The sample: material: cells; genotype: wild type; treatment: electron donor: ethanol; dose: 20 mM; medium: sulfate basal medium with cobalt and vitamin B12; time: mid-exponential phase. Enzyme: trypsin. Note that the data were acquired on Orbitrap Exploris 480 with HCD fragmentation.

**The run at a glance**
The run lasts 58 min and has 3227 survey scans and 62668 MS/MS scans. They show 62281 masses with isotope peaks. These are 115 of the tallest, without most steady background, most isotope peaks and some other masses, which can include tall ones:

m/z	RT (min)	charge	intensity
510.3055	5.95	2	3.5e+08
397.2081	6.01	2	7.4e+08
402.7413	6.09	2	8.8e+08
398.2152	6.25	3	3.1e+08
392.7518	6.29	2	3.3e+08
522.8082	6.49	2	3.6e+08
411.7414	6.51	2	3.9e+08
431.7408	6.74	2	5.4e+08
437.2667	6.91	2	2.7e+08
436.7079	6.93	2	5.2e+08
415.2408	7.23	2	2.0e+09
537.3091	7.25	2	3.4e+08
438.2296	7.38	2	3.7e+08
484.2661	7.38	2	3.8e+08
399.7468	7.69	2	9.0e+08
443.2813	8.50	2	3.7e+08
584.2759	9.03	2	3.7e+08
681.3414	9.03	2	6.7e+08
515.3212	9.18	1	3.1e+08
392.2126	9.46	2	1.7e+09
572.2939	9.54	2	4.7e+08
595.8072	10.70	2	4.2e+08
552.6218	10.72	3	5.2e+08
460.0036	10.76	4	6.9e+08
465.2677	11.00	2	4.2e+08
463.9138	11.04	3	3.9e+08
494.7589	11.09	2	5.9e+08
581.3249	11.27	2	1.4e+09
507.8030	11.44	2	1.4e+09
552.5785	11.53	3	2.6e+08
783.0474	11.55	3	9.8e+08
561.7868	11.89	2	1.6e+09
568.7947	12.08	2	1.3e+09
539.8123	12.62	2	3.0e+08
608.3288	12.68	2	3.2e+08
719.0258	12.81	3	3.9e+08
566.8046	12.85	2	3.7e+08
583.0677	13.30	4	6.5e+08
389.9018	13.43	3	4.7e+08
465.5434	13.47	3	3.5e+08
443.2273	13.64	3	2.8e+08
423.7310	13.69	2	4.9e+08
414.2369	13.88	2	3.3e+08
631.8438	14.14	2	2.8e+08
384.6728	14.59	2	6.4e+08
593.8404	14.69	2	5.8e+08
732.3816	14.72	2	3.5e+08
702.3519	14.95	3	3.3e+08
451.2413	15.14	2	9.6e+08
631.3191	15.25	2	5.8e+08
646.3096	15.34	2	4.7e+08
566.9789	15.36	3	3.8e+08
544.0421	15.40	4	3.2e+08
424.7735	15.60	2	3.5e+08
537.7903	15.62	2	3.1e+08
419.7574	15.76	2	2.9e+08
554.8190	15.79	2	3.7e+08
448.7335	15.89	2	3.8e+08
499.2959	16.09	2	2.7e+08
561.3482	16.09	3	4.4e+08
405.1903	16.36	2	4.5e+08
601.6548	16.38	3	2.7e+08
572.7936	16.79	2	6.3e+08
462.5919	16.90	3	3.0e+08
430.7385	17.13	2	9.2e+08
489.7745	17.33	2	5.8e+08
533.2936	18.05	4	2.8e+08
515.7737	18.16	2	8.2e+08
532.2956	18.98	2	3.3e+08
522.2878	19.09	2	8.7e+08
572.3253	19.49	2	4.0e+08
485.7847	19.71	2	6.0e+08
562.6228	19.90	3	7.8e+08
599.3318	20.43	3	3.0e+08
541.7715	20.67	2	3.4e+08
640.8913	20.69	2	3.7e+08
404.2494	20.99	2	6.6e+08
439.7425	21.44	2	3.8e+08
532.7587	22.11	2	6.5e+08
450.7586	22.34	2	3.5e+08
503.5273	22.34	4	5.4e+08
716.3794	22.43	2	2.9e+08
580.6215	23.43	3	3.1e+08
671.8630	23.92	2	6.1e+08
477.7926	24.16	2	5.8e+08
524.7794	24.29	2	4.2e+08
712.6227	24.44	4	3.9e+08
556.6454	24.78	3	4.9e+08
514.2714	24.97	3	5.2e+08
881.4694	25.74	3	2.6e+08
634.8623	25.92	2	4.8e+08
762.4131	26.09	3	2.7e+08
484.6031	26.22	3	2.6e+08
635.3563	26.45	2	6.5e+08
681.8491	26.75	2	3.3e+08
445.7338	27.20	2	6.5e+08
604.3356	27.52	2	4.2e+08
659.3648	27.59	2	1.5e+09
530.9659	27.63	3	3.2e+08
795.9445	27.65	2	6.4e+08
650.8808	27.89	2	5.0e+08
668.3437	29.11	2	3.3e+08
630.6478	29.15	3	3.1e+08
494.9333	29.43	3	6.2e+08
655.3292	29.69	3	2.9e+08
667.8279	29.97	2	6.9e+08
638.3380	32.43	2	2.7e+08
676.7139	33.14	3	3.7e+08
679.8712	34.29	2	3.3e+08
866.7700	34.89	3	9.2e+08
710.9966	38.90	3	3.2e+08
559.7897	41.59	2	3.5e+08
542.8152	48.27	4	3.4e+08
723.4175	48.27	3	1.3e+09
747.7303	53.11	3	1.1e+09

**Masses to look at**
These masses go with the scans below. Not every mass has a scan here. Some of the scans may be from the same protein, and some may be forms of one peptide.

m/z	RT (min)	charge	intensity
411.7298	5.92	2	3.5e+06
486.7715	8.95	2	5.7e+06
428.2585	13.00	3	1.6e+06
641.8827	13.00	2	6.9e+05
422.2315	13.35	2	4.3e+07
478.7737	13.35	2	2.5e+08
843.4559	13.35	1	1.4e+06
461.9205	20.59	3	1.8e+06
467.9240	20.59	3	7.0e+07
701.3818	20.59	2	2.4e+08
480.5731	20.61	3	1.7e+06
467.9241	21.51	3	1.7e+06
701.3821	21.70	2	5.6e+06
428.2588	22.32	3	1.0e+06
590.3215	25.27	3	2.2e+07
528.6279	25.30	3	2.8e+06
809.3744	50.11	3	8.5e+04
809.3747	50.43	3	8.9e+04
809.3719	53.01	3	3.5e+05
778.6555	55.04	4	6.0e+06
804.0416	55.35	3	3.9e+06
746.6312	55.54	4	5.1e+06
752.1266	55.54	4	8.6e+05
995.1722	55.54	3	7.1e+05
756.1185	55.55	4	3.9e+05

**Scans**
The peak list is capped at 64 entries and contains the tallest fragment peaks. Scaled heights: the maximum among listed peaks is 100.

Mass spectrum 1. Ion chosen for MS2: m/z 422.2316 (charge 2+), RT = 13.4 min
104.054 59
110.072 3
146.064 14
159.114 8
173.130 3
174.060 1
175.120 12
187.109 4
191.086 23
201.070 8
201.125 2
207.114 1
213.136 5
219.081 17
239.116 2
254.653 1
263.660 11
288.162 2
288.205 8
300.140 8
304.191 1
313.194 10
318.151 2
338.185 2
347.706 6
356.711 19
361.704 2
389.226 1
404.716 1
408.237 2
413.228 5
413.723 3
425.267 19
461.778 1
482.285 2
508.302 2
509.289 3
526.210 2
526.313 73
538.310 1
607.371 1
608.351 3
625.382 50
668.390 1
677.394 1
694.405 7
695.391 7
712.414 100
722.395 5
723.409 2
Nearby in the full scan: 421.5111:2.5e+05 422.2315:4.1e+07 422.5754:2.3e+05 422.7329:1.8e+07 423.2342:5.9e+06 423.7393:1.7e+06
ID: MSVTHIR - very high, 99%
Fragment matches:
| m/z | ion |
|---|---|
| 175.120 | y1 |
| 288.205 | y2 |
| 425.267 | y3 |
| 526.313 | y4 |
| 263.660 | y4 2+ |
| 625.382 | y5 |
| 313.194 | y5 2+ |
| 712.414 | y6 |
| 356.711 | y6 2+ |
| 219.081 | b2 |
| 318.151 | b3 |
| 408.237 | y3-NH3 |
| 508.302 | y4-H2O |
| 509.289 | y4-NH3 |
| 254.653 | y4-H2O 2+ |
| 607.371 | y5-H2O |
| 608.351 | y5-NH3 |
| 304.191 | y5-H2O 2+ |
| 694.405 | y6-H2O |
| 695.391 | y6-NH3 |
| 347.706 | y6-H2O 2+ |
| 201.070 | b2-H2O |
| 300.140 | b3-H2O |
| 191.086 | a2 |
| 413.228 | p-H2O 2+ |
| 159.114 | int(SV-CO) |
| 173.130 | int(VT-CO) |
| 187.109 | int(SV) |
| 201.125 | int(VT) |
| 239.116 | int(TH) |
| 338.185 | int(VTH) |
| 104.054 | M immonium |
| 110.072 | H immonium |

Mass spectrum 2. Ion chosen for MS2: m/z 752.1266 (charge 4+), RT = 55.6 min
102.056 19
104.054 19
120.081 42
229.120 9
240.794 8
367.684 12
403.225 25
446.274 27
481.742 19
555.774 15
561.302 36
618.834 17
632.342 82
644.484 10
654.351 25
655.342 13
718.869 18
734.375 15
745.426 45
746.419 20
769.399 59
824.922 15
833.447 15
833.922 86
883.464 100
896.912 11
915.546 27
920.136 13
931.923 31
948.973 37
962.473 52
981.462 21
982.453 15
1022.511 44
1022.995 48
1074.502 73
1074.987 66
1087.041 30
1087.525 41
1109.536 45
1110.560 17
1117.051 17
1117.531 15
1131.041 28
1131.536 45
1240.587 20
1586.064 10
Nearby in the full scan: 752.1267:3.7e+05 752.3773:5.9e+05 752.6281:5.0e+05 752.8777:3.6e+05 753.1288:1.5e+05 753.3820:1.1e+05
ID: no reliable match

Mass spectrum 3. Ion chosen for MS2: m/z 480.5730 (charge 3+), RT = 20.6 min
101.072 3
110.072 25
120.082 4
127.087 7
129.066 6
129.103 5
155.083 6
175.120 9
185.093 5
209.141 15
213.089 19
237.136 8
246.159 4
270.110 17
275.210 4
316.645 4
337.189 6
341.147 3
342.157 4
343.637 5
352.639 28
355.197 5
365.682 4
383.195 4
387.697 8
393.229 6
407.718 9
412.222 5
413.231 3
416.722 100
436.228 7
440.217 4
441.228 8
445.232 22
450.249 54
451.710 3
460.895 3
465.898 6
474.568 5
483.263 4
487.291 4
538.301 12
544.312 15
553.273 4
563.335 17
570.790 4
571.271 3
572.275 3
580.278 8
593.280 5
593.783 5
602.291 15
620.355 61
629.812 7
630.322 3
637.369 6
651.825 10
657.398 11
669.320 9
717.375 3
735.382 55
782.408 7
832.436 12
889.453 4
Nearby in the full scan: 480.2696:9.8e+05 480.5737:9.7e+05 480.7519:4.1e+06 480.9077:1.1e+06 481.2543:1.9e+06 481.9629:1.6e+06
ID: HVGLSGDVVYTVR + a calcium ion in place of two protons (+37.947 Da) (site open) - high, 90%
Fragment matches:
| m/z | ion |
|---|---|
| 175.120 | y1 |
| 538.301 | y4 |
| 637.369 | y5 |
| 602.291 | y11 2+ |
| 651.825 | y12 2+ |
| 237.136 | b2 |
| 352.639 | b7 2+ |
| 451.710 | b9 2+ |
| 593.280 | y11-H2O 2+ |
| 593.783 | y11-NH3 2+ |
| 343.637 | b7-H2O 2+ |
| 209.141 | a2 |
| 474.568 | p-H2O 3+ |
| 110.072 | H immonium |

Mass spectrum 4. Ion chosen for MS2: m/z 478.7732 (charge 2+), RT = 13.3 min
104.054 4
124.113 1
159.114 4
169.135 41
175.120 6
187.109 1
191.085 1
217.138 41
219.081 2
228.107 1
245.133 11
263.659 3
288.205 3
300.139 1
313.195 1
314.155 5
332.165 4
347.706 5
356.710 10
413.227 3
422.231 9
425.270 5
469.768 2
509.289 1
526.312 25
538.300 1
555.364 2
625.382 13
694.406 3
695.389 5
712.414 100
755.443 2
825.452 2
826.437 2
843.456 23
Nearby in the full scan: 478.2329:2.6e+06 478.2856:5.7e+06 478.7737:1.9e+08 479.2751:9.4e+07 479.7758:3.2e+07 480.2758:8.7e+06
Against scan 1, this peptide measures about 113.08 Da heavier. The two peak together, so the shorter may have broken off the longer in the ion source. Shared peaks include scan 1's y1, y2, y4, y4 2+, y5, y5 2+, y6 and y6 2+. Shifted by that mass: scan 1's b2 to 332.165 (b3 here).
ID: LMSVTHIR - very high, 99%
Fragment matches:
| m/z | ion |
|---|---|
| 175.120 | y1 |
| 288.205 | y2 |
| 526.312 | y4 |
| 263.659 | y4 2+ |
| 625.382 | y5 |
| 313.195 | y5 2+ |
| 712.414 | y6 |
| 356.710 | y6 2+ |
| 843.456 | y7 |
| 422.231 | y7 2+ |
| 245.133 | b2 |
| 332.165 | b3 |
| 509.289 | y4-NH3 |
| 694.406 | y6-H2O |
| 695.389 | y6-NH3 |
| 347.706 | y6-H2O 2+ |
| 825.452 | y7-H2O |
| 314.155 | b3-H2O |
| 413.227 | b4-H2O |
| 217.138 | a2 |
| 469.768 | p-H2O 2+ |
| 159.114 | int(SV-CO) |
| 187.109 | int(SV) |
| 191.085 | int(MS-CO) |
| 219.081 | int(MS) |
| 104.054 | M immonium |

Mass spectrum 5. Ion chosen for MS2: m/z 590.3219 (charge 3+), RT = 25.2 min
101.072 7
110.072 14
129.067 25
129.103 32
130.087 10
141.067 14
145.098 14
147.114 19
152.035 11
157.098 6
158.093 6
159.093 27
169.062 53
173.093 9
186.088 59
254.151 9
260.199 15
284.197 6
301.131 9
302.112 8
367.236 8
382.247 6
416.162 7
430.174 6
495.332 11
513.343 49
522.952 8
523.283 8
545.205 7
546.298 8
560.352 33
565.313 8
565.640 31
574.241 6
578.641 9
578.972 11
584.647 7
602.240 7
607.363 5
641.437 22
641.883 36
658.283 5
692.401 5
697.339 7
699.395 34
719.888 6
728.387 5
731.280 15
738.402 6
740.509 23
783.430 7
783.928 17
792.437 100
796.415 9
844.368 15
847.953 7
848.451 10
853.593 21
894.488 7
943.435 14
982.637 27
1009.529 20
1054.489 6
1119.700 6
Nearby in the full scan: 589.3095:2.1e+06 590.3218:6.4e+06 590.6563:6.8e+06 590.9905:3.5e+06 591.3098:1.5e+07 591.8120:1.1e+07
ID: GQWDYHEIVKPGVLK - very high, 99%
Fragment matches:
| m/z | ion |
|---|---|
| 147.114 | y1 |
| 260.199 | y2 |
| 513.343 | y5 |
| 641.437 | y6 |
| 740.509 | y7 |
| 853.593 | y8 |
| 982.637 | y9 |
| 1119.700 | y10 |
| 560.352 | y10 2+ |
| 641.883 | y11 2+ |
| 699.395 | y12 2+ |
| 792.437 | y13 2+ |
| 186.088 | b2 |
| 129.103 | y1-H2O |
| 130.087 | y1-NH3 |
| 783.430 | y13-H2O 2+ |
| 783.928 | y13-NH3 2+ |
| 847.953 | y14-NH3 2+ |
| 169.062 | b2-NH3 |
| 697.339 | b12-NH3 2+ |
| 158.093 | a2 |
| 584.647 | p-NH3 3+ |
| 157.098 | int(GV) |
| 254.151 | int(PGV) |
| 301.131 | int(YH) |
| 367.236 | int(PGVL) |
| 382.247 | int(VKPG) |
| 416.162 | int(DYH) |
| 430.174 | int(QWD) |
| 545.205 | int(DYHE) |
| 602.240 | int(WDYH) |
| 101.072 | Q immonium |
| 110.072 | H immonium |
| 159.093 | W immonium |
| 848.451 | y14-NH3 2+ M+1 |

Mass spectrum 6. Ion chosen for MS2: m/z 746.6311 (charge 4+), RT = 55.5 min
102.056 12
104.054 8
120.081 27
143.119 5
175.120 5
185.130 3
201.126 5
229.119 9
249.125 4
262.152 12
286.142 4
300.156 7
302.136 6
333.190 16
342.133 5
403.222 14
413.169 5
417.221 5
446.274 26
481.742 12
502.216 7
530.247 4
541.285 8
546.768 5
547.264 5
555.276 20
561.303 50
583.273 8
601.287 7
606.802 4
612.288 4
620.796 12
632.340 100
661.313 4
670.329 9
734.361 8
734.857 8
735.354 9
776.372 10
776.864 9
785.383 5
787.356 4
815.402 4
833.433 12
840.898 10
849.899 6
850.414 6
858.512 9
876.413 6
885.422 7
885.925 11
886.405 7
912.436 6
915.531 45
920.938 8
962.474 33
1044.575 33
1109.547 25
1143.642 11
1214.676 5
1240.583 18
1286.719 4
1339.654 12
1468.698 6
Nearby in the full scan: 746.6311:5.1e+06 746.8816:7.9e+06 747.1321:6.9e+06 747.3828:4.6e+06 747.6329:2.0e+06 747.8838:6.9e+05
ID: FTTRNNVEFMVETEAAVEGLLADLASR - very high, 99%
Fragment matches:
| m/z | ion |
|---|---|
| 175.120 | y1 |
| 262.152 | y2 |
| 333.190 | y3 |
| 446.274 | y4 |
| 561.303 | y5 |
| 632.340 | y6 |
| 858.512 | y8 |
| 915.531 | y9 |
| 1044.575 | y10 |
| 1143.642 | y11 |
| 1214.676 | y12 |
| 249.125 | b2 |
| 734.361 | b6 |
| 833.433 | b7 |
| 417.221 | b7 2+ |
| 962.474 | b8 |
| 481.742 | b8 2+ |
| 1109.547 | b9 |
| 555.276 | b9 2+ |
| 1240.583 | b10 |
| 620.796 | b10 2+ |
| 1339.654 | b11 |
| 670.329 | b11 2+ |
| 1468.698 | b12 |
| 734.857 | b12 2+ |
| 785.383 | b13 2+ |
| 849.899 | b14 2+ |
| 885.422 | b15 2+ |
| 920.938 | b16 2+ |
| 546.768 | b9-NH3 2+ |
| 612.288 | b10-NH3 2+ |
| 776.372 | b13-H2O 2+ |
| 776.864 | b13-NH3 2+ |
| 840.898 | b14-H2O 2+ |
| 876.413 | b15-H2O 2+ |
| 185.130 | int(LA) |
| 201.126 | int(VE-CO) |
| 229.119 | int(VE) |
| 286.142 | int(VEG) |
| 300.156 | int(AVE) |
| 302.136 | int(TEA) |
| 102.056 | E immonium |
| 104.054 | M immonium |
| 120.081 | F immonium |
| 735.354 | b12 2+ M+1 |
| 885.925 | b15 2+ M+1 |

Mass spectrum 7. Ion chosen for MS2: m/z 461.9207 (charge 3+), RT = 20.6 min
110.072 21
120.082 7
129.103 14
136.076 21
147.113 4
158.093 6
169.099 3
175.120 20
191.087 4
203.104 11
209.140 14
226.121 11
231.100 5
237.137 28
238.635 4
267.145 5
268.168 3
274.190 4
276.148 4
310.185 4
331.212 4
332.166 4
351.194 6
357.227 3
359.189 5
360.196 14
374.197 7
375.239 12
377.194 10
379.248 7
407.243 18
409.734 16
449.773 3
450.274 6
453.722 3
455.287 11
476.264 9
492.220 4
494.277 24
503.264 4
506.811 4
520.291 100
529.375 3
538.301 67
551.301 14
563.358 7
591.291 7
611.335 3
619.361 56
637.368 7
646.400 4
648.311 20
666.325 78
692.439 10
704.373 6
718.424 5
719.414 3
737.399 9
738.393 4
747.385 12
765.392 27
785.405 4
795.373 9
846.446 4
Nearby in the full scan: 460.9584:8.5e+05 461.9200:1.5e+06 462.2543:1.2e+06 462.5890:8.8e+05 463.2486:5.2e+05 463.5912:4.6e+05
ID: HVGLSGDVVYT[-18.0106]VR - moderate, 75% / something unlisted - very low, 25%
Fragment matches:
| m/z | ion |
|---|---|
| 175.120 | y1 |
| 274.190 | y2 |
| 357.227 | y3 |
| 520.291 | y4 |
| 619.361 | y5 |
| 310.185 | y5 2+ |
| 718.424 | y6 |
| 237.137 | b2 |
| 407.243 | b4 |
| 494.277 | b5 |
| 551.301 | b6 |
| 276.148 | b6 2+ |
| 666.325 | b7 |
| 765.392 | b8 |
| 158.093 | y1-NH3 |
| 503.264 | y4-NH3 |
| 476.264 | b5-H2O |
| 238.635 | b5-H2O 2+ |
| 267.145 | b6-H2O 2+ |
| 648.311 | b7-H2O |
| 747.385 | b8-H2O |
| 374.197 | b8-H2O 2+ |
| 846.446 | b9-H2O |
| 209.140 | a2 |
| 379.248 | a4 |
| 737.399 | a8 |
| 110.072 | H immonium |
| 136.076 | Y immonium |

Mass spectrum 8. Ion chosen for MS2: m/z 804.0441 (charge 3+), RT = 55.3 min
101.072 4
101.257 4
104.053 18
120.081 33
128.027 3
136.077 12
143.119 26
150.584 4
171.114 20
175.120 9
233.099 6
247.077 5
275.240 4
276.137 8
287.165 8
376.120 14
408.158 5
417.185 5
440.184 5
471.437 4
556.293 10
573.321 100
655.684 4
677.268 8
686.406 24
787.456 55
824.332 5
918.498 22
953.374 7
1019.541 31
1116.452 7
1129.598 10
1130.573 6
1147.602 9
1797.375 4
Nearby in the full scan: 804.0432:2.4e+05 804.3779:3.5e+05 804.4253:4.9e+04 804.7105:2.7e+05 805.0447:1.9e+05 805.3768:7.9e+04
ID: AVMDEMFEYFQTMTLPAMVR - very high, 99%
Fragment matches:
| m/z | ion |
|---|---|
| 175.120 | y1 |
| 573.321 | y5 |
| 287.165 | y5 2+ |
| 686.406 | y6 |
| 787.456 | y7 |
| 918.498 | y8 |
| 1019.541 | y9 |
| 1147.602 | y10 |
| 171.114 | b2 |
| 417.185 | b4 |
| 677.268 | b6 |
| 824.332 | b7 |
| 953.374 | b8 |
| 1116.452 | b9 |
| 556.293 | y5-NH3 |
| 1129.598 | y10-H2O |
| 1130.573 | y10-NH3 |
| 143.119 | a2 |
| 233.099 | int(TM) |
| 247.077 | int(MD) |
| 276.137 | int(FQ) |
| 376.120 | int(MDE) |
| 440.184 | int(FEY) |
| 101.072 | Q immonium |
| 104.053 | M immonium |
| 120.081 | F immonium |
| 136.077 | Y immonium |

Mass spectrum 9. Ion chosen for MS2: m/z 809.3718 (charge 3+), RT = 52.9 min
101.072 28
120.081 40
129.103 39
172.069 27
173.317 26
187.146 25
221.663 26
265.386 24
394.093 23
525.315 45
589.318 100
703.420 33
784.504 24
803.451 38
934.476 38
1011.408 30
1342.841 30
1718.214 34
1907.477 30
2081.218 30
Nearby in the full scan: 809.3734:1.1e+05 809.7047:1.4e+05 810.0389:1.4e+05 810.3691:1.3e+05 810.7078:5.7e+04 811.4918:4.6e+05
Compared with scan 8, this peptide measures about 15.98 Da heavier. Shifted by that mass: that scan's y5 to 589.318, y7 to 803.451, y8 to 934.476.
ID: AVMDEMFEYFQTMTLPAM[+15.9949]VR - low, 60% / something unlisted - low, 40%
Fragment matches:
| m/z | ion |
|---|---|
| 589.318 | y5 |
| 803.451 | y7 |
| 934.476 | y8 |
| 525.315 | y5-CH4SO |
| 101.072 | Q immonium |
| 120.081 | F immonium |

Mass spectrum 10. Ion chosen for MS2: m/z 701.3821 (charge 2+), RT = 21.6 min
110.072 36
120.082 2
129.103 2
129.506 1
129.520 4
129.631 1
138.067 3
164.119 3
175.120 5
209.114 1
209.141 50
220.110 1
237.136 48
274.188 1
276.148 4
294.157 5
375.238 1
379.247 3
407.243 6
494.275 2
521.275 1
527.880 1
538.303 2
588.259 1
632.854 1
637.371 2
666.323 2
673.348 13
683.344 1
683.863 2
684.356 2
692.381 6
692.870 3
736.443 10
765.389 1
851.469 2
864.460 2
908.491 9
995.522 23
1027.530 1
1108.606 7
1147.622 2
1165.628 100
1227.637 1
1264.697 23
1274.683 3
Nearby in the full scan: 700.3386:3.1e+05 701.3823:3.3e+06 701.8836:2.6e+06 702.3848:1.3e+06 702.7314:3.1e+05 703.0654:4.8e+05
Against scan 3, the neutral mass is about 37.95 Da lighter. Shared peaks include that scan's b2, y1, y4 and y5. Shifted by that mass, divided by the ion's charge: scan 3's y12 2+ to 632.854.
ID: HVGLSGDVVYTVR - very high, 99%
Fragment matches:
| m/z | ion |
|---|---|
| 175.120 | y1 |
| 274.188 | y2 |
| 375.238 | y3 |
| 538.303 | y4 |
| 637.371 | y5 |
| 736.443 | y6 |
| 851.469 | y7 |
| 908.491 | y8 |
| 995.522 | y9 |
| 1108.606 | y10 |
| 1165.628 | y11 |
| 1264.697 | y12 |
| 632.854 | y12 2+ |
| 237.136 | b2 |
| 294.157 | b3 |
| 407.243 | b4 |
| 494.275 | b5 |
| 276.148 | b6 2+ |
| 666.323 | b7 |
| 765.389 | b8 |
| 864.460 | b9 |
| 1027.530 | b10 |
| 1227.637 | b12 |
| 521.275 | y4-NH3 |
| 1147.622 | y11-H2O |
| 209.141 | a2 |
| 379.247 | a4 |
| 692.381 | p-H2O 2+ |
| 692.870 | p-NH3 2+ |
| 110.072 | H immonium |

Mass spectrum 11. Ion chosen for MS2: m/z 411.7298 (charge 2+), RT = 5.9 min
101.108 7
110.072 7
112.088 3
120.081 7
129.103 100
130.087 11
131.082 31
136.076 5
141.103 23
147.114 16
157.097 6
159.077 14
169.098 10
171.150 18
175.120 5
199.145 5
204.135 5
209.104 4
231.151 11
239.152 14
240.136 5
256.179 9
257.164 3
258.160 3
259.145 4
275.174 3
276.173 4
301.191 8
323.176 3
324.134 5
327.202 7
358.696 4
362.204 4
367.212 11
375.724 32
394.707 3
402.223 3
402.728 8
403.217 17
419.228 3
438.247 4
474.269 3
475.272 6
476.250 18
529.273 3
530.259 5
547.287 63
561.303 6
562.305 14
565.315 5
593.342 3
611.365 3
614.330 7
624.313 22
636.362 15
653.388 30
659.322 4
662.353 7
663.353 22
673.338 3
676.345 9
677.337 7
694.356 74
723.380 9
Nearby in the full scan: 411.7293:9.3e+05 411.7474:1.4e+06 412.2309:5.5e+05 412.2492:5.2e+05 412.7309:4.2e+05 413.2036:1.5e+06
ID: KFAGGSQK - very high, 99%
Fragment matches:
| m/z | ion |
|---|---|
| 147.114 | y1 |
| 275.174 | y2 |
| 362.204 | y3 |
| 419.228 | y4 |
| 476.250 | y5 |
| 547.287 | y6 |
| 694.356 | y7 |
| 276.173 | b2 |
| 676.345 | b7 |
| 129.103 | y1-H2O |
| 130.087 | y1-NH3 |
| 257.164 | y2-H2O |
| 529.273 | y6-H2O |
| 530.259 | y6-NH3 |
| 258.160 | b2-H2O |
| 259.145 | b2-NH3 |
| 659.322 | b7-NH3 |
| 101.108 | a1 |
| 402.728 | p-H2O 2+ |
| 403.217 | p-NH3 2+ |
| 120.081 | F immonium |

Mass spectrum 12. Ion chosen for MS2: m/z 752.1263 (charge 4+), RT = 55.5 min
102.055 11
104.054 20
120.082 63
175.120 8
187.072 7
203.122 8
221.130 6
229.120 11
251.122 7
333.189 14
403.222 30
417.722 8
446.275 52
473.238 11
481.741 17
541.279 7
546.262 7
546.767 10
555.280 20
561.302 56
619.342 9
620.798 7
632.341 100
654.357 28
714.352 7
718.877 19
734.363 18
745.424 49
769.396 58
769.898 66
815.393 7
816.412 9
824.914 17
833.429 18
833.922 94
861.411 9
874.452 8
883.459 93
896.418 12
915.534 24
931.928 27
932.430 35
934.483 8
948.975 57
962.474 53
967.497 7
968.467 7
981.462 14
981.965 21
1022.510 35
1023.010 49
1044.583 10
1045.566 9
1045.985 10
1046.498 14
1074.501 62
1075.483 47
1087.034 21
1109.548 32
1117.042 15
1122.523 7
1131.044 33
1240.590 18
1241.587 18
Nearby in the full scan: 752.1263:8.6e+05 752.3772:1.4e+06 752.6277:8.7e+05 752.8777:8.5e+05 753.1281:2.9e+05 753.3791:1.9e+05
Compared with scan 6, this peptide measures about 21.98 Da heavier. Recurring here: scan 6's b10 2+, y1, y3, y4, y5, y6, y9 and y10. Shifted by that mass, divided by the ion's charge: scan 6's b15 2+ to 896.418, b16 2+ to 931.928.
ID: FTTRNNVEFMVETEAAVEGLLADLASR with a sodium ion in place of a proton (+21.982 Da); the site is not settled - high, 90%
Fragment matches:
| m/z | ion |
|---|---|
| 175.120 | y1 |
| 333.189 | y3 |
| 446.275 | y4 |
| 561.302 | y5 |
| 632.341 | y6 |
| 745.424 | y7 |
| 915.534 | y9 |
| 1044.583 | y10 |
| 718.877 | y14 2+ |
| 769.396 | y15 2+ |
| 833.922 | y16 2+ |
| 883.459 | y17 2+ |
| 948.975 | y18 2+ |
| 1022.510 | y19 2+ |
| 1087.034 | y20 2+ |
| 734.363 | b6 |
| 833.429 | b7 |
| 962.474 | b8 |
| 481.741 | b8 2+ |
| 1109.548 | b9 |
| 555.280 | b9 2+ |
| 1240.590 | b10 |
| 620.798 | b10 2+ |
| 896.418 | b15 2+ |
| 931.928 | b16 2+ |
| 981.462 | b17 2+ |
| 1045.985 | b18 2+ |
| 1074.501 | b19 2+ |
| 1131.044 | b20 2+ |
| 824.914 | y16-H2O 2+ |
| 874.452 | y17-H2O 2+ |
| 816.412 | b7-NH3 |
| 546.767 | b9-NH3 2+ |
| 1122.523 | b20-NH3 2+ |
| 221.130 | a2 |
| 934.483 | a8 |
| 187.072 | int(EG) |
| 229.120 | int(VE) |
| 102.055 | E immonium |
| 104.054 | M immonium |
| 120.082 | F immonium |
| 769.898 | y15 2+ M+1 |
| 932.430 | b16 2+ M+1 |
| 981.965 | b17 2+ M+1 |
| 1023.010 | y19 2+ M+1 |
| 1241.587 | b10 M+1 |

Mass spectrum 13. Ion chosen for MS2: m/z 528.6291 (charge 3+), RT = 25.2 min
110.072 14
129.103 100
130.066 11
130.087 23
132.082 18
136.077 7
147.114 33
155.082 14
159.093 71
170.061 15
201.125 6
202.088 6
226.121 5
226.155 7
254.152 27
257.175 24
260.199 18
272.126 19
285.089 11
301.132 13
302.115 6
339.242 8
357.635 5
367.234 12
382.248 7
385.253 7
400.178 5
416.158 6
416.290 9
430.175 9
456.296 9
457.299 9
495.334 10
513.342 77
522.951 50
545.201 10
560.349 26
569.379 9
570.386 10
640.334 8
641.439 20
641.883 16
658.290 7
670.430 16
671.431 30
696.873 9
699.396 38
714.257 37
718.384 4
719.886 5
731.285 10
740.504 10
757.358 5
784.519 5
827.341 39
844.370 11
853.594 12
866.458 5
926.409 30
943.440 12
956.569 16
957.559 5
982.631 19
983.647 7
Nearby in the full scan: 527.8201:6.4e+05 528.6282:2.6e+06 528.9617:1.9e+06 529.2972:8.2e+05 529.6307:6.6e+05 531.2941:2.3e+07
Relative to scan 5, the neutral mass is about 185.08 Da lighter. The peaks in common include scan 5's y5, y6, y7, y8, y9, y10 2+, y11 2+ and y12 2+.
ID: WDYHEIVKPGVLK - very high, 99%
Fragment matches:
| m/z | ion |
|---|---|
| 147.114 | y1 |
| 260.199 | y2 |
| 416.290 | y4 |
| 513.342 | y5 |
| 257.175 | y5 2+ |
| 641.439 | y6 |
| 740.504 | y7 |
| 853.594 | y8 |
| 982.631 | y9 |
| 560.349 | y10 2+ |
| 641.883 | y11 2+ |
| 699.396 | y12 2+ |
| 302.115 | b2 |
| 731.285 | b5 |
| 844.370 | b6 |
| 943.440 | b7 |
| 129.103 | y1-H2O |
| 130.087 | y1-NH3 |
| 522.951 | p-NH3 3+ |
| 155.082 | int(PG) |
| 226.155 | int(KP) |
| 254.152 | int(PGV) |
| 301.132 | int(YH) |
| 367.234 | int(PGVL) |
| 382.248 | int(VKPG) |
| 416.158 | int(DYH) |
| 430.175 | int(YHE) |
| 545.201 | int(DYHE) |
| 110.072 | H immonium |
| 136.077 | Y immonium |
| 159.093 | W immonium |

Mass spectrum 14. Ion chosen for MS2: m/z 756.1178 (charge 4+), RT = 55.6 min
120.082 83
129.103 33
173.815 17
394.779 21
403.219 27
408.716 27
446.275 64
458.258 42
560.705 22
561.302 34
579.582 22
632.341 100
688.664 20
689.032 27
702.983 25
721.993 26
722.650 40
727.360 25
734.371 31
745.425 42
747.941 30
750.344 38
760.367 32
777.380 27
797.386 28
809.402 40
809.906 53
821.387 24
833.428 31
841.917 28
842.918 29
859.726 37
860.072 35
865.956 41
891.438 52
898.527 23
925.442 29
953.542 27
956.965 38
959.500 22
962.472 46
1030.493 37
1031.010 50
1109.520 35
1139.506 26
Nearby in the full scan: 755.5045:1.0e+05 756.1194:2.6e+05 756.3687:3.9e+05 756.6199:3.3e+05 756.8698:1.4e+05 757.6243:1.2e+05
ID: FTTRNNVEFMVETEAAVEGLLADLASR, carrying a calcium ion in place of two protons (+37.947 Da) at an undetermined site - low, 40% / something unlisted - low, 60%
Fragment matches:
| m/z | ion |
|---|---|
| 446.275 | y4 |
| 561.302 | y5 |
| 632.341 | y6 |
| 745.425 | y7 |
| 777.380 | y15 2+ |
| 841.917 | y16 2+ |
| 891.438 | y17 2+ |
| 956.965 | y18 2+ |
| 1030.493 | y19 2+ |
| 734.371 | b6 |
| 833.428 | b7 |
| 962.472 | b8 |
| 120.082 | F immonium |

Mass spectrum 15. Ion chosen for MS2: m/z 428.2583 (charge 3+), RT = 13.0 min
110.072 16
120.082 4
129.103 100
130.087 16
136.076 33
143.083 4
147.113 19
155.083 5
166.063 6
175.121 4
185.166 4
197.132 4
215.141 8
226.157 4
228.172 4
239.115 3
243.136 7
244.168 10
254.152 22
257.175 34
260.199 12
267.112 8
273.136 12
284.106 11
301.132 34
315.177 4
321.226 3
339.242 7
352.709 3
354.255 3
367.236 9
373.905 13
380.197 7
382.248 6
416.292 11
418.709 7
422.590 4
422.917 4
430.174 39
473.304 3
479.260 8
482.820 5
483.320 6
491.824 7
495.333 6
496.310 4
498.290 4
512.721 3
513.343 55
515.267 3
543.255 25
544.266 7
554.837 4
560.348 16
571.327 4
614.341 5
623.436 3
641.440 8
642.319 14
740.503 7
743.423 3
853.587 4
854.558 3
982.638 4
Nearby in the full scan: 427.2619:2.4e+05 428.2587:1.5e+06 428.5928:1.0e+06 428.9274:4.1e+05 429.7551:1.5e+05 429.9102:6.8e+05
Relative to scan 13, this peptide measures about 301.11 Da lighter. Shared peaks include that scan's y4, y5, y5 2+, y6, y7, y8, y9 and y10 2+. Shifted by that mass: scan 13's b5 to 430.174 (b3 here), b6 to 543.255 (b4 here), b7 to 642.319 (b5 here).
ID: YHEIVKPGVLK - very high, 99%
Fragment matches:
| m/z | ion |
|---|---|
| 147.113 | y1 |
| 260.199 | y2 |
| 416.292 | y4 |
| 513.343 | y5 |
| 257.175 | y5 2+ |
| 641.440 | y6 |
| 321.226 | y6 2+ |
| 740.503 | y7 |
| 853.587 | y8 |
| 982.638 | y9 |
| 491.824 | y9 2+ |
| 560.348 | y10 2+ |
| 373.905 | y10 3+ |
| 301.132 | b2 |
| 430.174 | b3 |
| 543.255 | b4 |
| 642.319 | b5 |
| 129.103 | y1-H2O |
| 130.087 | y1-NH3 |
| 496.310 | y5-NH3 |
| 482.820 | y9-H2O 2+ |
| 273.136 | a2 |
| 515.267 | a4 |
| 422.590 | p-NH3 3+ |
| 155.083 | int(PG) |
| 215.141 | int(EI-CO) |
| 226.157 | int(KP) |
| 228.172 | int(VK) |
| 239.115 | int(HE-CO) |
| 243.136 | int(EI) |
| 254.152 | int(PGV) |
| 267.112 | int(HE) |
| 367.236 | int(PGVL) |
| 380.197 | int(HEI) |
| 382.248 | int(VKPG) |
| 110.072 | H immonium |
| 136.076 | Y immonium |
| 483.320 | y9-H2O 2+ M+1 |

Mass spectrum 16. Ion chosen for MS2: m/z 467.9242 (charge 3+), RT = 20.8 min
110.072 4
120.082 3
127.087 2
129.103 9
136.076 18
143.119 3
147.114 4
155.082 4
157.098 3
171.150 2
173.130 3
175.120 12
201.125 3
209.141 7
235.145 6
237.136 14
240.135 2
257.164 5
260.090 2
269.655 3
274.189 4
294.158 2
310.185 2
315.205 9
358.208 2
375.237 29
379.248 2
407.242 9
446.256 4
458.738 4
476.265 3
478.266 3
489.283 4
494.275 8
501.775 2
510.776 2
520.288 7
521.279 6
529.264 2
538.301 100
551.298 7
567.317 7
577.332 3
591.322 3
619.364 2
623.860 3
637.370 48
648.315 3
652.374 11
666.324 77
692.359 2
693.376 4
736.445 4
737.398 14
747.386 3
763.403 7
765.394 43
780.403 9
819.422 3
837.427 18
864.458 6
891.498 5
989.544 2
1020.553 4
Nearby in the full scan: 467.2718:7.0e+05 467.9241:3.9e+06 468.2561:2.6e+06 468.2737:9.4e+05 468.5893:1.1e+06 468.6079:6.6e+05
Same neutral mass as scan 10, in a different charge state. Shared peaks include scan 10's b8, b9, y1, y2, y3, y4, y5 and y6.
ID: HVGLSGDVVYTVR - very high, 99%
Fragment matches:
| m/z | ion |
|---|---|
| 175.120 | y1 |
| 274.189 | y2 |
| 375.237 | y3 |
| 538.301 | y4 |
| 269.655 | y4 2+ |
| 637.370 | y5 |
| 736.445 | y6 |
| 237.136 | b2 |
| 294.158 | b3 |
| 407.242 | b4 |
| 494.275 | b5 |
| 551.298 | b6 |
| 666.324 | b7 |
| 765.394 | b8 |
| 864.458 | b9 |
| 257.164 | y2-NH3 |
| 358.208 | y3-NH3 |
| 520.288 | y4-H2O |
| 521.279 | y4-NH3 |
| 619.364 | y5-H2O |
| 310.185 | y5-H2O 2+ |
| 476.265 | b5-H2O |
| 648.315 | b7-H2O |
| 747.386 | b8-H2O |
| 209.141 | a2 |
| 379.248 | a4 |
| 737.398 | a8 |
| 173.130 | int(LS-CO) |
| 201.125 | int(LS) |
| 260.090 | int(SGD) |
| 110.072 | H immonium |
| 136.076 | Y immonium |
Further peaks fit a co-eluting peptide: VGILEKADVYPAK/3 at m/z 468.27, with y1 147.114, b2 157.098, y3 315.205, y4 478.266, y7 763.403, y8 891.498

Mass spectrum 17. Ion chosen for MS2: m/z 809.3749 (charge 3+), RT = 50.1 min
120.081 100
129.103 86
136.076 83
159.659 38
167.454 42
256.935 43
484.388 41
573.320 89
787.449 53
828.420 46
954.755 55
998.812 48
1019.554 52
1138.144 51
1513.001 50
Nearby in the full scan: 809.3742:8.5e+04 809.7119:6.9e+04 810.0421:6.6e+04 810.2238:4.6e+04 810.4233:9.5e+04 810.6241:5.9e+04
ID: AVM[+15.9949]DEMFEYFQTMTLPAMVR - very low, 30% / AVMDEM[+15.9949]FEYFQTMTLPAMVR - very low, 25% / something unlisted - low, 45%
These differ only in where the modification sits.
Fragment matches (first sequence):
| m/z | ion |
|---|---|
| 573.320 | y5 |
| 787.449 | y7 |
| 1019.554 | y9 |
| 120.081 | F immonium |
| 136.076 | Y immonium |

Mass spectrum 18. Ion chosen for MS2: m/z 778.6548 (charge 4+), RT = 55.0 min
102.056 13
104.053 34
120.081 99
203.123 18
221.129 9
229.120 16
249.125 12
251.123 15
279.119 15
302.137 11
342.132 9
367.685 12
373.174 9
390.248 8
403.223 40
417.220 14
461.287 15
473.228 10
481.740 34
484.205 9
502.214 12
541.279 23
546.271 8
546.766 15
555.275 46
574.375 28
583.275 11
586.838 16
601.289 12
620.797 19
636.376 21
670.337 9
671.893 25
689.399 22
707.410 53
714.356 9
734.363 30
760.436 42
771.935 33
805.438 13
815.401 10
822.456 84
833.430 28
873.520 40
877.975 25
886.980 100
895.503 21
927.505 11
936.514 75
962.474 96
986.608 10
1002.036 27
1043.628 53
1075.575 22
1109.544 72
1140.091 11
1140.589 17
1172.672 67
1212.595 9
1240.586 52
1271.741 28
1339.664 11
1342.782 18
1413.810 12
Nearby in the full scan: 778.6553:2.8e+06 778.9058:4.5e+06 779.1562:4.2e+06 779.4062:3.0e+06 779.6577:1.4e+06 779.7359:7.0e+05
Relative to scan 6, the neutral mass is about 128.09 Da heavier. Recurring here: that scan's b8, b8 2+, b9, b9 2+, b10, b10 2+, b11 and b11 2+. Moved by the same mass: that scan's y2 to 390.248 (y3 here), y3 to 461.287 (y4 here), y4 to 574.375 (y5 here), y5 to 689.399 (y6 here), y6 to 760.436 (y7 here).
ID: FTTRNNVEFMVETEAAVEGLLADLASRK - very high, 99%
Fragment matches:
| m/z | ion |
|---|---|
| 390.248 | y3 |
| 461.287 | y4 |
| 574.375 | y5 |
| 689.399 | y6 |
| 760.436 | y7 |
| 873.520 | y8 |
| 986.608 | y9 |
| 1043.628 | y10 |
| 1172.672 | y11 |
| 586.838 | y11 2+ |
| 1271.741 | y12 |
| 636.376 | y12 2+ |
| 1342.782 | y13 |
| 671.893 | y13 2+ |
| 1413.810 | y14 |
| 707.410 | y14 2+ |
| 771.935 | y15 2+ |
| 822.456 | y16 2+ |
| 886.980 | y17 2+ |
| 936.514 | y18 2+ |
| 1002.036 | y19 2+ |
| 1075.575 | y20 2+ |
| 1140.091 | y21 2+ |
| 249.125 | b2 |
| 734.363 | b6 |
| 367.685 | b6 2+ |
| 833.430 | b7 |
| 417.220 | b7 2+ |
| 962.474 | b8 |
| 481.740 | b8 2+ |
| 1109.544 | b9 |
| 555.275 | b9 2+ |
| 1240.586 | b10 |
| 620.797 | b10 2+ |
| 1339.664 | b11 |
| 670.337 | b11 2+ |
| 877.975 | y17-H2O 2+ |
| 927.505 | y18-H2O 2+ |
| 473.228 | b8-NH3 2+ |
| 546.271 | b9-H2O 2+ |
| 546.766 | b9-NH3 2+ |
| 221.129 | a2 |
| 805.438 | a7 |
| 1212.595 | a10 |
| 229.120 | int(VE) |
| 251.123 | int(FM-CO) |
| 279.119 | int(FM) |
| 302.137 | int(TEA) |
| 373.174 | int(TEAA) |
| 102.056 | E immonium |
| 104.053 | M immonium |
| 120.081 | F immonium |
| 1140.589 | y21 2+ M+1 |

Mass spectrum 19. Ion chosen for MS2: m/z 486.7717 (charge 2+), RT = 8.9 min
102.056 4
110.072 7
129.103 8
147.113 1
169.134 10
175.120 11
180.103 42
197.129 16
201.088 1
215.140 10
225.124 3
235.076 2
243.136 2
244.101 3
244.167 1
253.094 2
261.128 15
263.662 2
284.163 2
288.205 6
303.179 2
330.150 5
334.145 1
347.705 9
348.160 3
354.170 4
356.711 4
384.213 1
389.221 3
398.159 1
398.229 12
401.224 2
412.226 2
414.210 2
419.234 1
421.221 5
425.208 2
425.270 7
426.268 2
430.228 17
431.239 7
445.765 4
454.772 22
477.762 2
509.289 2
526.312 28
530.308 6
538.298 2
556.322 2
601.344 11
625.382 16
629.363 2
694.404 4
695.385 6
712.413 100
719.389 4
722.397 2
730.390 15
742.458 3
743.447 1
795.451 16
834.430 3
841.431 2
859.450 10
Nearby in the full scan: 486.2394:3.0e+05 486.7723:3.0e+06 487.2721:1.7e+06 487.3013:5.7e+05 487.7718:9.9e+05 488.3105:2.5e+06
Against scan 4, the neutral mass is about 16.00 Da heavier. The peaks in common include that scan's y1, y2, y4, y4 2+, y5, y6 and y6 2+. Shifted by that mass, divided by the ion's charge: scan 4's b2 to 261.128, b3 to 348.160, y7 to 859.450, y7 2+ to 430.228.
ID: LM[+15.9949]SVTHIR - very high, 99%
Fragment matches:
| m/z | ion |
|---|---|
| 175.120 | y1 |
| 288.205 | y2 |
| 526.312 | y4 |
| 263.662 | y4 2+ |
| 625.382 | y5 |
| 712.413 | y6 |
| 356.711 | y6 2+ |
| 859.450 | y7 |
| 430.228 | y7 2+ |
| 261.128 | b2 |
| 348.160 | b3 |
| 509.289 | y4-NH3 |
| 694.404 | y6-H2O |
| 695.385 | y6-NH3 |
| 347.705 | y6-H2O 2+ |
| 795.451 | y7-CH4SO |
| 841.431 | y7-H2O |
| 398.229 | y7-CH4SO 2+ |
| 421.221 | y7-H2O 2+ |
| 197.129 | b2-CH4SO |
| 284.163 | b3-CH4SO |
| 330.150 | b3-H2O |
| 454.772 | p-CH4SO 2+ |
| 477.762 | p-H2O 2+ |
| 235.076 | int(M[+15.9949]S) |
| 334.145 | int(M[+15.9949]SV) |
| 110.072 | H immonium |

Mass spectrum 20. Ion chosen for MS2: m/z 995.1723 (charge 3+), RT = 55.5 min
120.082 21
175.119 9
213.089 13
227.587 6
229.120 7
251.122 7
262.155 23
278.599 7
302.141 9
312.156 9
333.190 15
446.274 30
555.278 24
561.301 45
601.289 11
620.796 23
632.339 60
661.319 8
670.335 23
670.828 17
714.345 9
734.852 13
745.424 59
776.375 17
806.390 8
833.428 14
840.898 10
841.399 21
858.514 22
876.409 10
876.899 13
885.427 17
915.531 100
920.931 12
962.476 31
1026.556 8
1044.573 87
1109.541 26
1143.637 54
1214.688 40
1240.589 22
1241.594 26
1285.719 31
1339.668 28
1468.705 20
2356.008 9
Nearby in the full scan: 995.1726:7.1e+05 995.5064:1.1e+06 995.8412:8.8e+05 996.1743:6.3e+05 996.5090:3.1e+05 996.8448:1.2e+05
Same neutral mass as scan 6, in a different charge state and at about the same time. Shared peaks include scan 6's y4, y5, y6, y8, y9, y10, y11 and y12.
ID: FTTRNNVEFMVETEAAVEGLLADLASR - very high, 99%
Fragment matches:
| m/z | ion |
|---|---|
| 175.119 | y1 |
| 262.155 | y2 |
| 333.190 | y3 |
| 446.274 | y4 |
| 561.301 | y5 |
| 632.339 | y6 |
| 745.424 | y7 |
| 858.514 | y8 |
| 915.531 | y9 |
| 1044.573 | y10 |
| 1143.637 | y11 |
| 1214.688 | y12 |
| 1285.719 | y13 |
| 833.428 | b7 |
| 962.476 | b8 |
| 1109.541 | b9 |
| 555.278 | b9 2+ |
| 1240.589 | b10 |
| 620.796 | b10 2+ |
| 1339.668 | b11 |
| 670.335 | b11 2+ |
| 1468.705 | b12 |
| 734.852 | b12 2+ |
| 885.427 | b15 2+ |
| 920.931 | b16 2+ |
| 1026.556 | y10-H2O |
| 661.319 | b11-H2O 2+ |
| 776.375 | b13-H2O 2+ |
| 840.898 | b14-H2O 2+ |
| 841.399 | b14-NH3 2+ |
| 876.409 | b15-H2O 2+ |
| 876.899 | b15-NH3 2+ |
| 229.120 | int(VE) |
| 120.082 | F immonium |
| 1241.594 | b10 M+1 |

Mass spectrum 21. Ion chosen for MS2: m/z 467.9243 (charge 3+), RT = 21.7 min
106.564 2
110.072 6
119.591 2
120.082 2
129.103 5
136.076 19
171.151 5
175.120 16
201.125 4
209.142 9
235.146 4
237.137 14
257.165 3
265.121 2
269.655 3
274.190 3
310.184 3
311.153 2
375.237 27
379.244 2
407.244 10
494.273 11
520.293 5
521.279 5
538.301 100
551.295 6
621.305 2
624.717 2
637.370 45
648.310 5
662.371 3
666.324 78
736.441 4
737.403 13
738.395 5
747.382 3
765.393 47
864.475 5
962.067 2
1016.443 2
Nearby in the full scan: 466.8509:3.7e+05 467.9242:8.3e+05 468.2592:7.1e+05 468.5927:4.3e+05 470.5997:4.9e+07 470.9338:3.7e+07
Same precursor as scan 16. Shared peaks include that scan's b8, y1, y2, y3, y4, y4 2+, y5 and y6.
ID: HVGLSGDVVYTVR - very high, 99%
Fragment matches:
| m/z | ion |
|---|---|
| 175.120 | y1 |
| 274.190 | y2 |
| 375.237 | y3 |
| 538.301 | y4 |
| 269.655 | y4 2+ |
| 637.370 | y5 |
| 736.441 | y6 |
| 237.137 | b2 |
| 407.244 | b4 |
| 494.273 | b5 |
| 551.295 | b6 |
| 666.324 | b7 |
| 765.393 | b8 |
| 257.165 | y2-NH3 |
| 520.293 | y4-H2O |
| 521.279 | y4-NH3 |
| 310.184 | y5-H2O 2+ |
| 648.310 | b7-H2O |
| 747.382 | b8-H2O |
| 209.142 | a2 |
| 379.244 | a4 |
| 737.403 | a8 |
| 201.125 | int(LS) |
| 265.121 | int(YT) |
| 110.072 | H immonium |
| 136.076 | Y immonium |

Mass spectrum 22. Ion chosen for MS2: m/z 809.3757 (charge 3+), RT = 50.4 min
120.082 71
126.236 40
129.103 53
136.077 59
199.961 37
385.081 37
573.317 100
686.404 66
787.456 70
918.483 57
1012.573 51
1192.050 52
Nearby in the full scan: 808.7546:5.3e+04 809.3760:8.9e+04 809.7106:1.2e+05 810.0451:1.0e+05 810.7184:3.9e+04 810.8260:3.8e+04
ID: AVM[+15.9949]DEMFEYFQTMTLPAMVR - very low, 30% / AVMDEM[+15.9949]FEYFQTMTLPAMVR - very low, 25% / something unlisted - low, 45%
These differ only in where the modification sits.
Fragment matches (first sequence):
| m/z | ion |
|---|---|
| 573.317 | y5 |
| 686.404 | y6 |
| 787.456 | y7 |
| 918.483 | y8 |
| 120.082 | F immonium |
| 136.077 | Y immonium |

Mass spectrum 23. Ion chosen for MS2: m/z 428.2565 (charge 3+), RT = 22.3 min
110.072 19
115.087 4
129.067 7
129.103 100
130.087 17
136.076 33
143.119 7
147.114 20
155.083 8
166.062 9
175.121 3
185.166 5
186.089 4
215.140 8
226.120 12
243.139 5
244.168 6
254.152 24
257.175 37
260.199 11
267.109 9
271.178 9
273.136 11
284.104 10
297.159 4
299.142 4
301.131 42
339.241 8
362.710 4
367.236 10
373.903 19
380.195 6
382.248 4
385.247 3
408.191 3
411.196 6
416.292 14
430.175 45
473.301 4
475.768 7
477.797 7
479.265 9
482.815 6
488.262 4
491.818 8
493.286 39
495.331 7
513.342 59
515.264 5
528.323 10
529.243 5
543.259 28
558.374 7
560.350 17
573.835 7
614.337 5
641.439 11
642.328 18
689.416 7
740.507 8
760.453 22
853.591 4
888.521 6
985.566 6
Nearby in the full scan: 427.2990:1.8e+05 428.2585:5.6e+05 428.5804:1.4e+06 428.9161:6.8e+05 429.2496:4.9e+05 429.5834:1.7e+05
Same precursor as scan 15, but 9 min later. The peaks in common include that scan's y5, y5 2+, y6, y7, y8, y9 2+, y10 2+ and y10 3+.
ID: YHEIVKPGVLK - very high, 99%
Fragment matches:
| m/z | ion |
|---|---|
| 147.114 | y1 |
| 260.199 | y2 |
| 416.292 | y4 |
| 513.342 | y5 |
| 257.175 | y5 2+ |
| 641.439 | y6 |
| 740.507 | y7 |
| 853.591 | y8 |
| 491.818 | y9 2+ |
| 560.350 | y10 2+ |
| 373.903 | y10 3+ |
| 301.131 | b2 |
| 430.175 | b3 |
| 543.259 | b4 |
| 642.328 | b5 |
| 129.103 | y1-H2O |
| 130.087 | y1-NH3 |
| 482.815 | y9-H2O 2+ |
| 273.136 | a2 |
| 515.264 | a4 |
| 614.337 | a5 |
| 155.083 | int(PG) |
| 254.152 | int(PGV) |
| 267.109 | int(HE) |
| 367.236 | int(PGVL) |
| 380.195 | int(HEI) |
| 382.248 | int(VKPG) |
| 479.265 | int(HEIV) |
| 110.072 | H immonium |
| 136.076 | Y immonium |

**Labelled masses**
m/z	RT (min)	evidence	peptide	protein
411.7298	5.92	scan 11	KFAGGSQK	dsrB
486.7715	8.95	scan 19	LM[+15.9949]SVTHIR	dsrB
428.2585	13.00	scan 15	YHEIVKPGVLK	dsrB
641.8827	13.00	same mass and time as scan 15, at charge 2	YHEIVKPGVLK	dsrB
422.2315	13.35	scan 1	MSVTHIR	dsrB
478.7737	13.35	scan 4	LMSVTHIR	dsrB
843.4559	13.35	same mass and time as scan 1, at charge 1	MSVTHIR	dsrB
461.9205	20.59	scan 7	HVGLSGDVVYT[-18.0106]VR (uncertain)	dsrB, if the peptide is right
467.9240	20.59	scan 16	HVGLSGDVVYTVR	dsrB
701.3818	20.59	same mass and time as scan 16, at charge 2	HVGLSGDVVYTVR	dsrB
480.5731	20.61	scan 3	HVGLSGDVVYTVR, carrying a calcium ion in place of two protons (+37.947 Da) at an undetermined site	dsrB
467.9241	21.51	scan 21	HVGLSGDVVYTVR	dsrB
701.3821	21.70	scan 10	HVGLSGDVVYTVR	dsrB
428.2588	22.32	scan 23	YHEIVKPGVLK	dsrB
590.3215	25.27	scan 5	GQWDYHEIVKPGVLK	dsrB
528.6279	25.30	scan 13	WDYHEIVKPGVLK	dsrB
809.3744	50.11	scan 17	AVM[+15.9949]DEMFEYFQTMTLPAMVR (only a guess)	dsrB, if the peptide is right
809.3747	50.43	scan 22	AVM[+15.9949]DEMFEYFQTMTLPAMVR (only a guess)	dsrB, if the peptide is right
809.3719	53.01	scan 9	AVMDEMFEYFQTMTLPAM[+15.9949]VR (uncertain)	dsrB, if the peptide is right
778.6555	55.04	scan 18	FTTRNNVEFMVETEAAVEGLLADLASRK	dsrB
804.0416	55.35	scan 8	AVMDEMFEYFQTMTLPAMVR	dsrB
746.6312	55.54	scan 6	FTTRNNVEFMVETEAAVEGLLADLASR	dsrB
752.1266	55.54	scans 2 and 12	FTTRNNVEFMVETEAAVEGLLADLASR with a sodium ion in place of a proton (+21.982 Da) (unlocalised)	dsrB
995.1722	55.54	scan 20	FTTRNNVEFMVETEAAVEGLLADLASR	dsrB
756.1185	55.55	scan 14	FTTRNNVEFMVETEAAVEGLLADLASR with a calcium ion in place of two protons (+37.947 Da); the site is not settled (only a guess)	dsrB, if the peptide is right

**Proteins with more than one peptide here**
- Scans 1, 3, 4, 5, 6, 8, 10, 11, 12, 13, 15, 16, 18, 19, 20, 21 and 23: 10 peptides of Dissimilatory-type sulfite reductase subunit beta (dsrB, A0A4P6HUH6, Solidesulfovibrio carbinolicus). These scans cover residues 39-66, 72-79, 95-129 and 164-183 of its 387 residues. Scans 7, 9, 14, 17 and 22 may belong here too.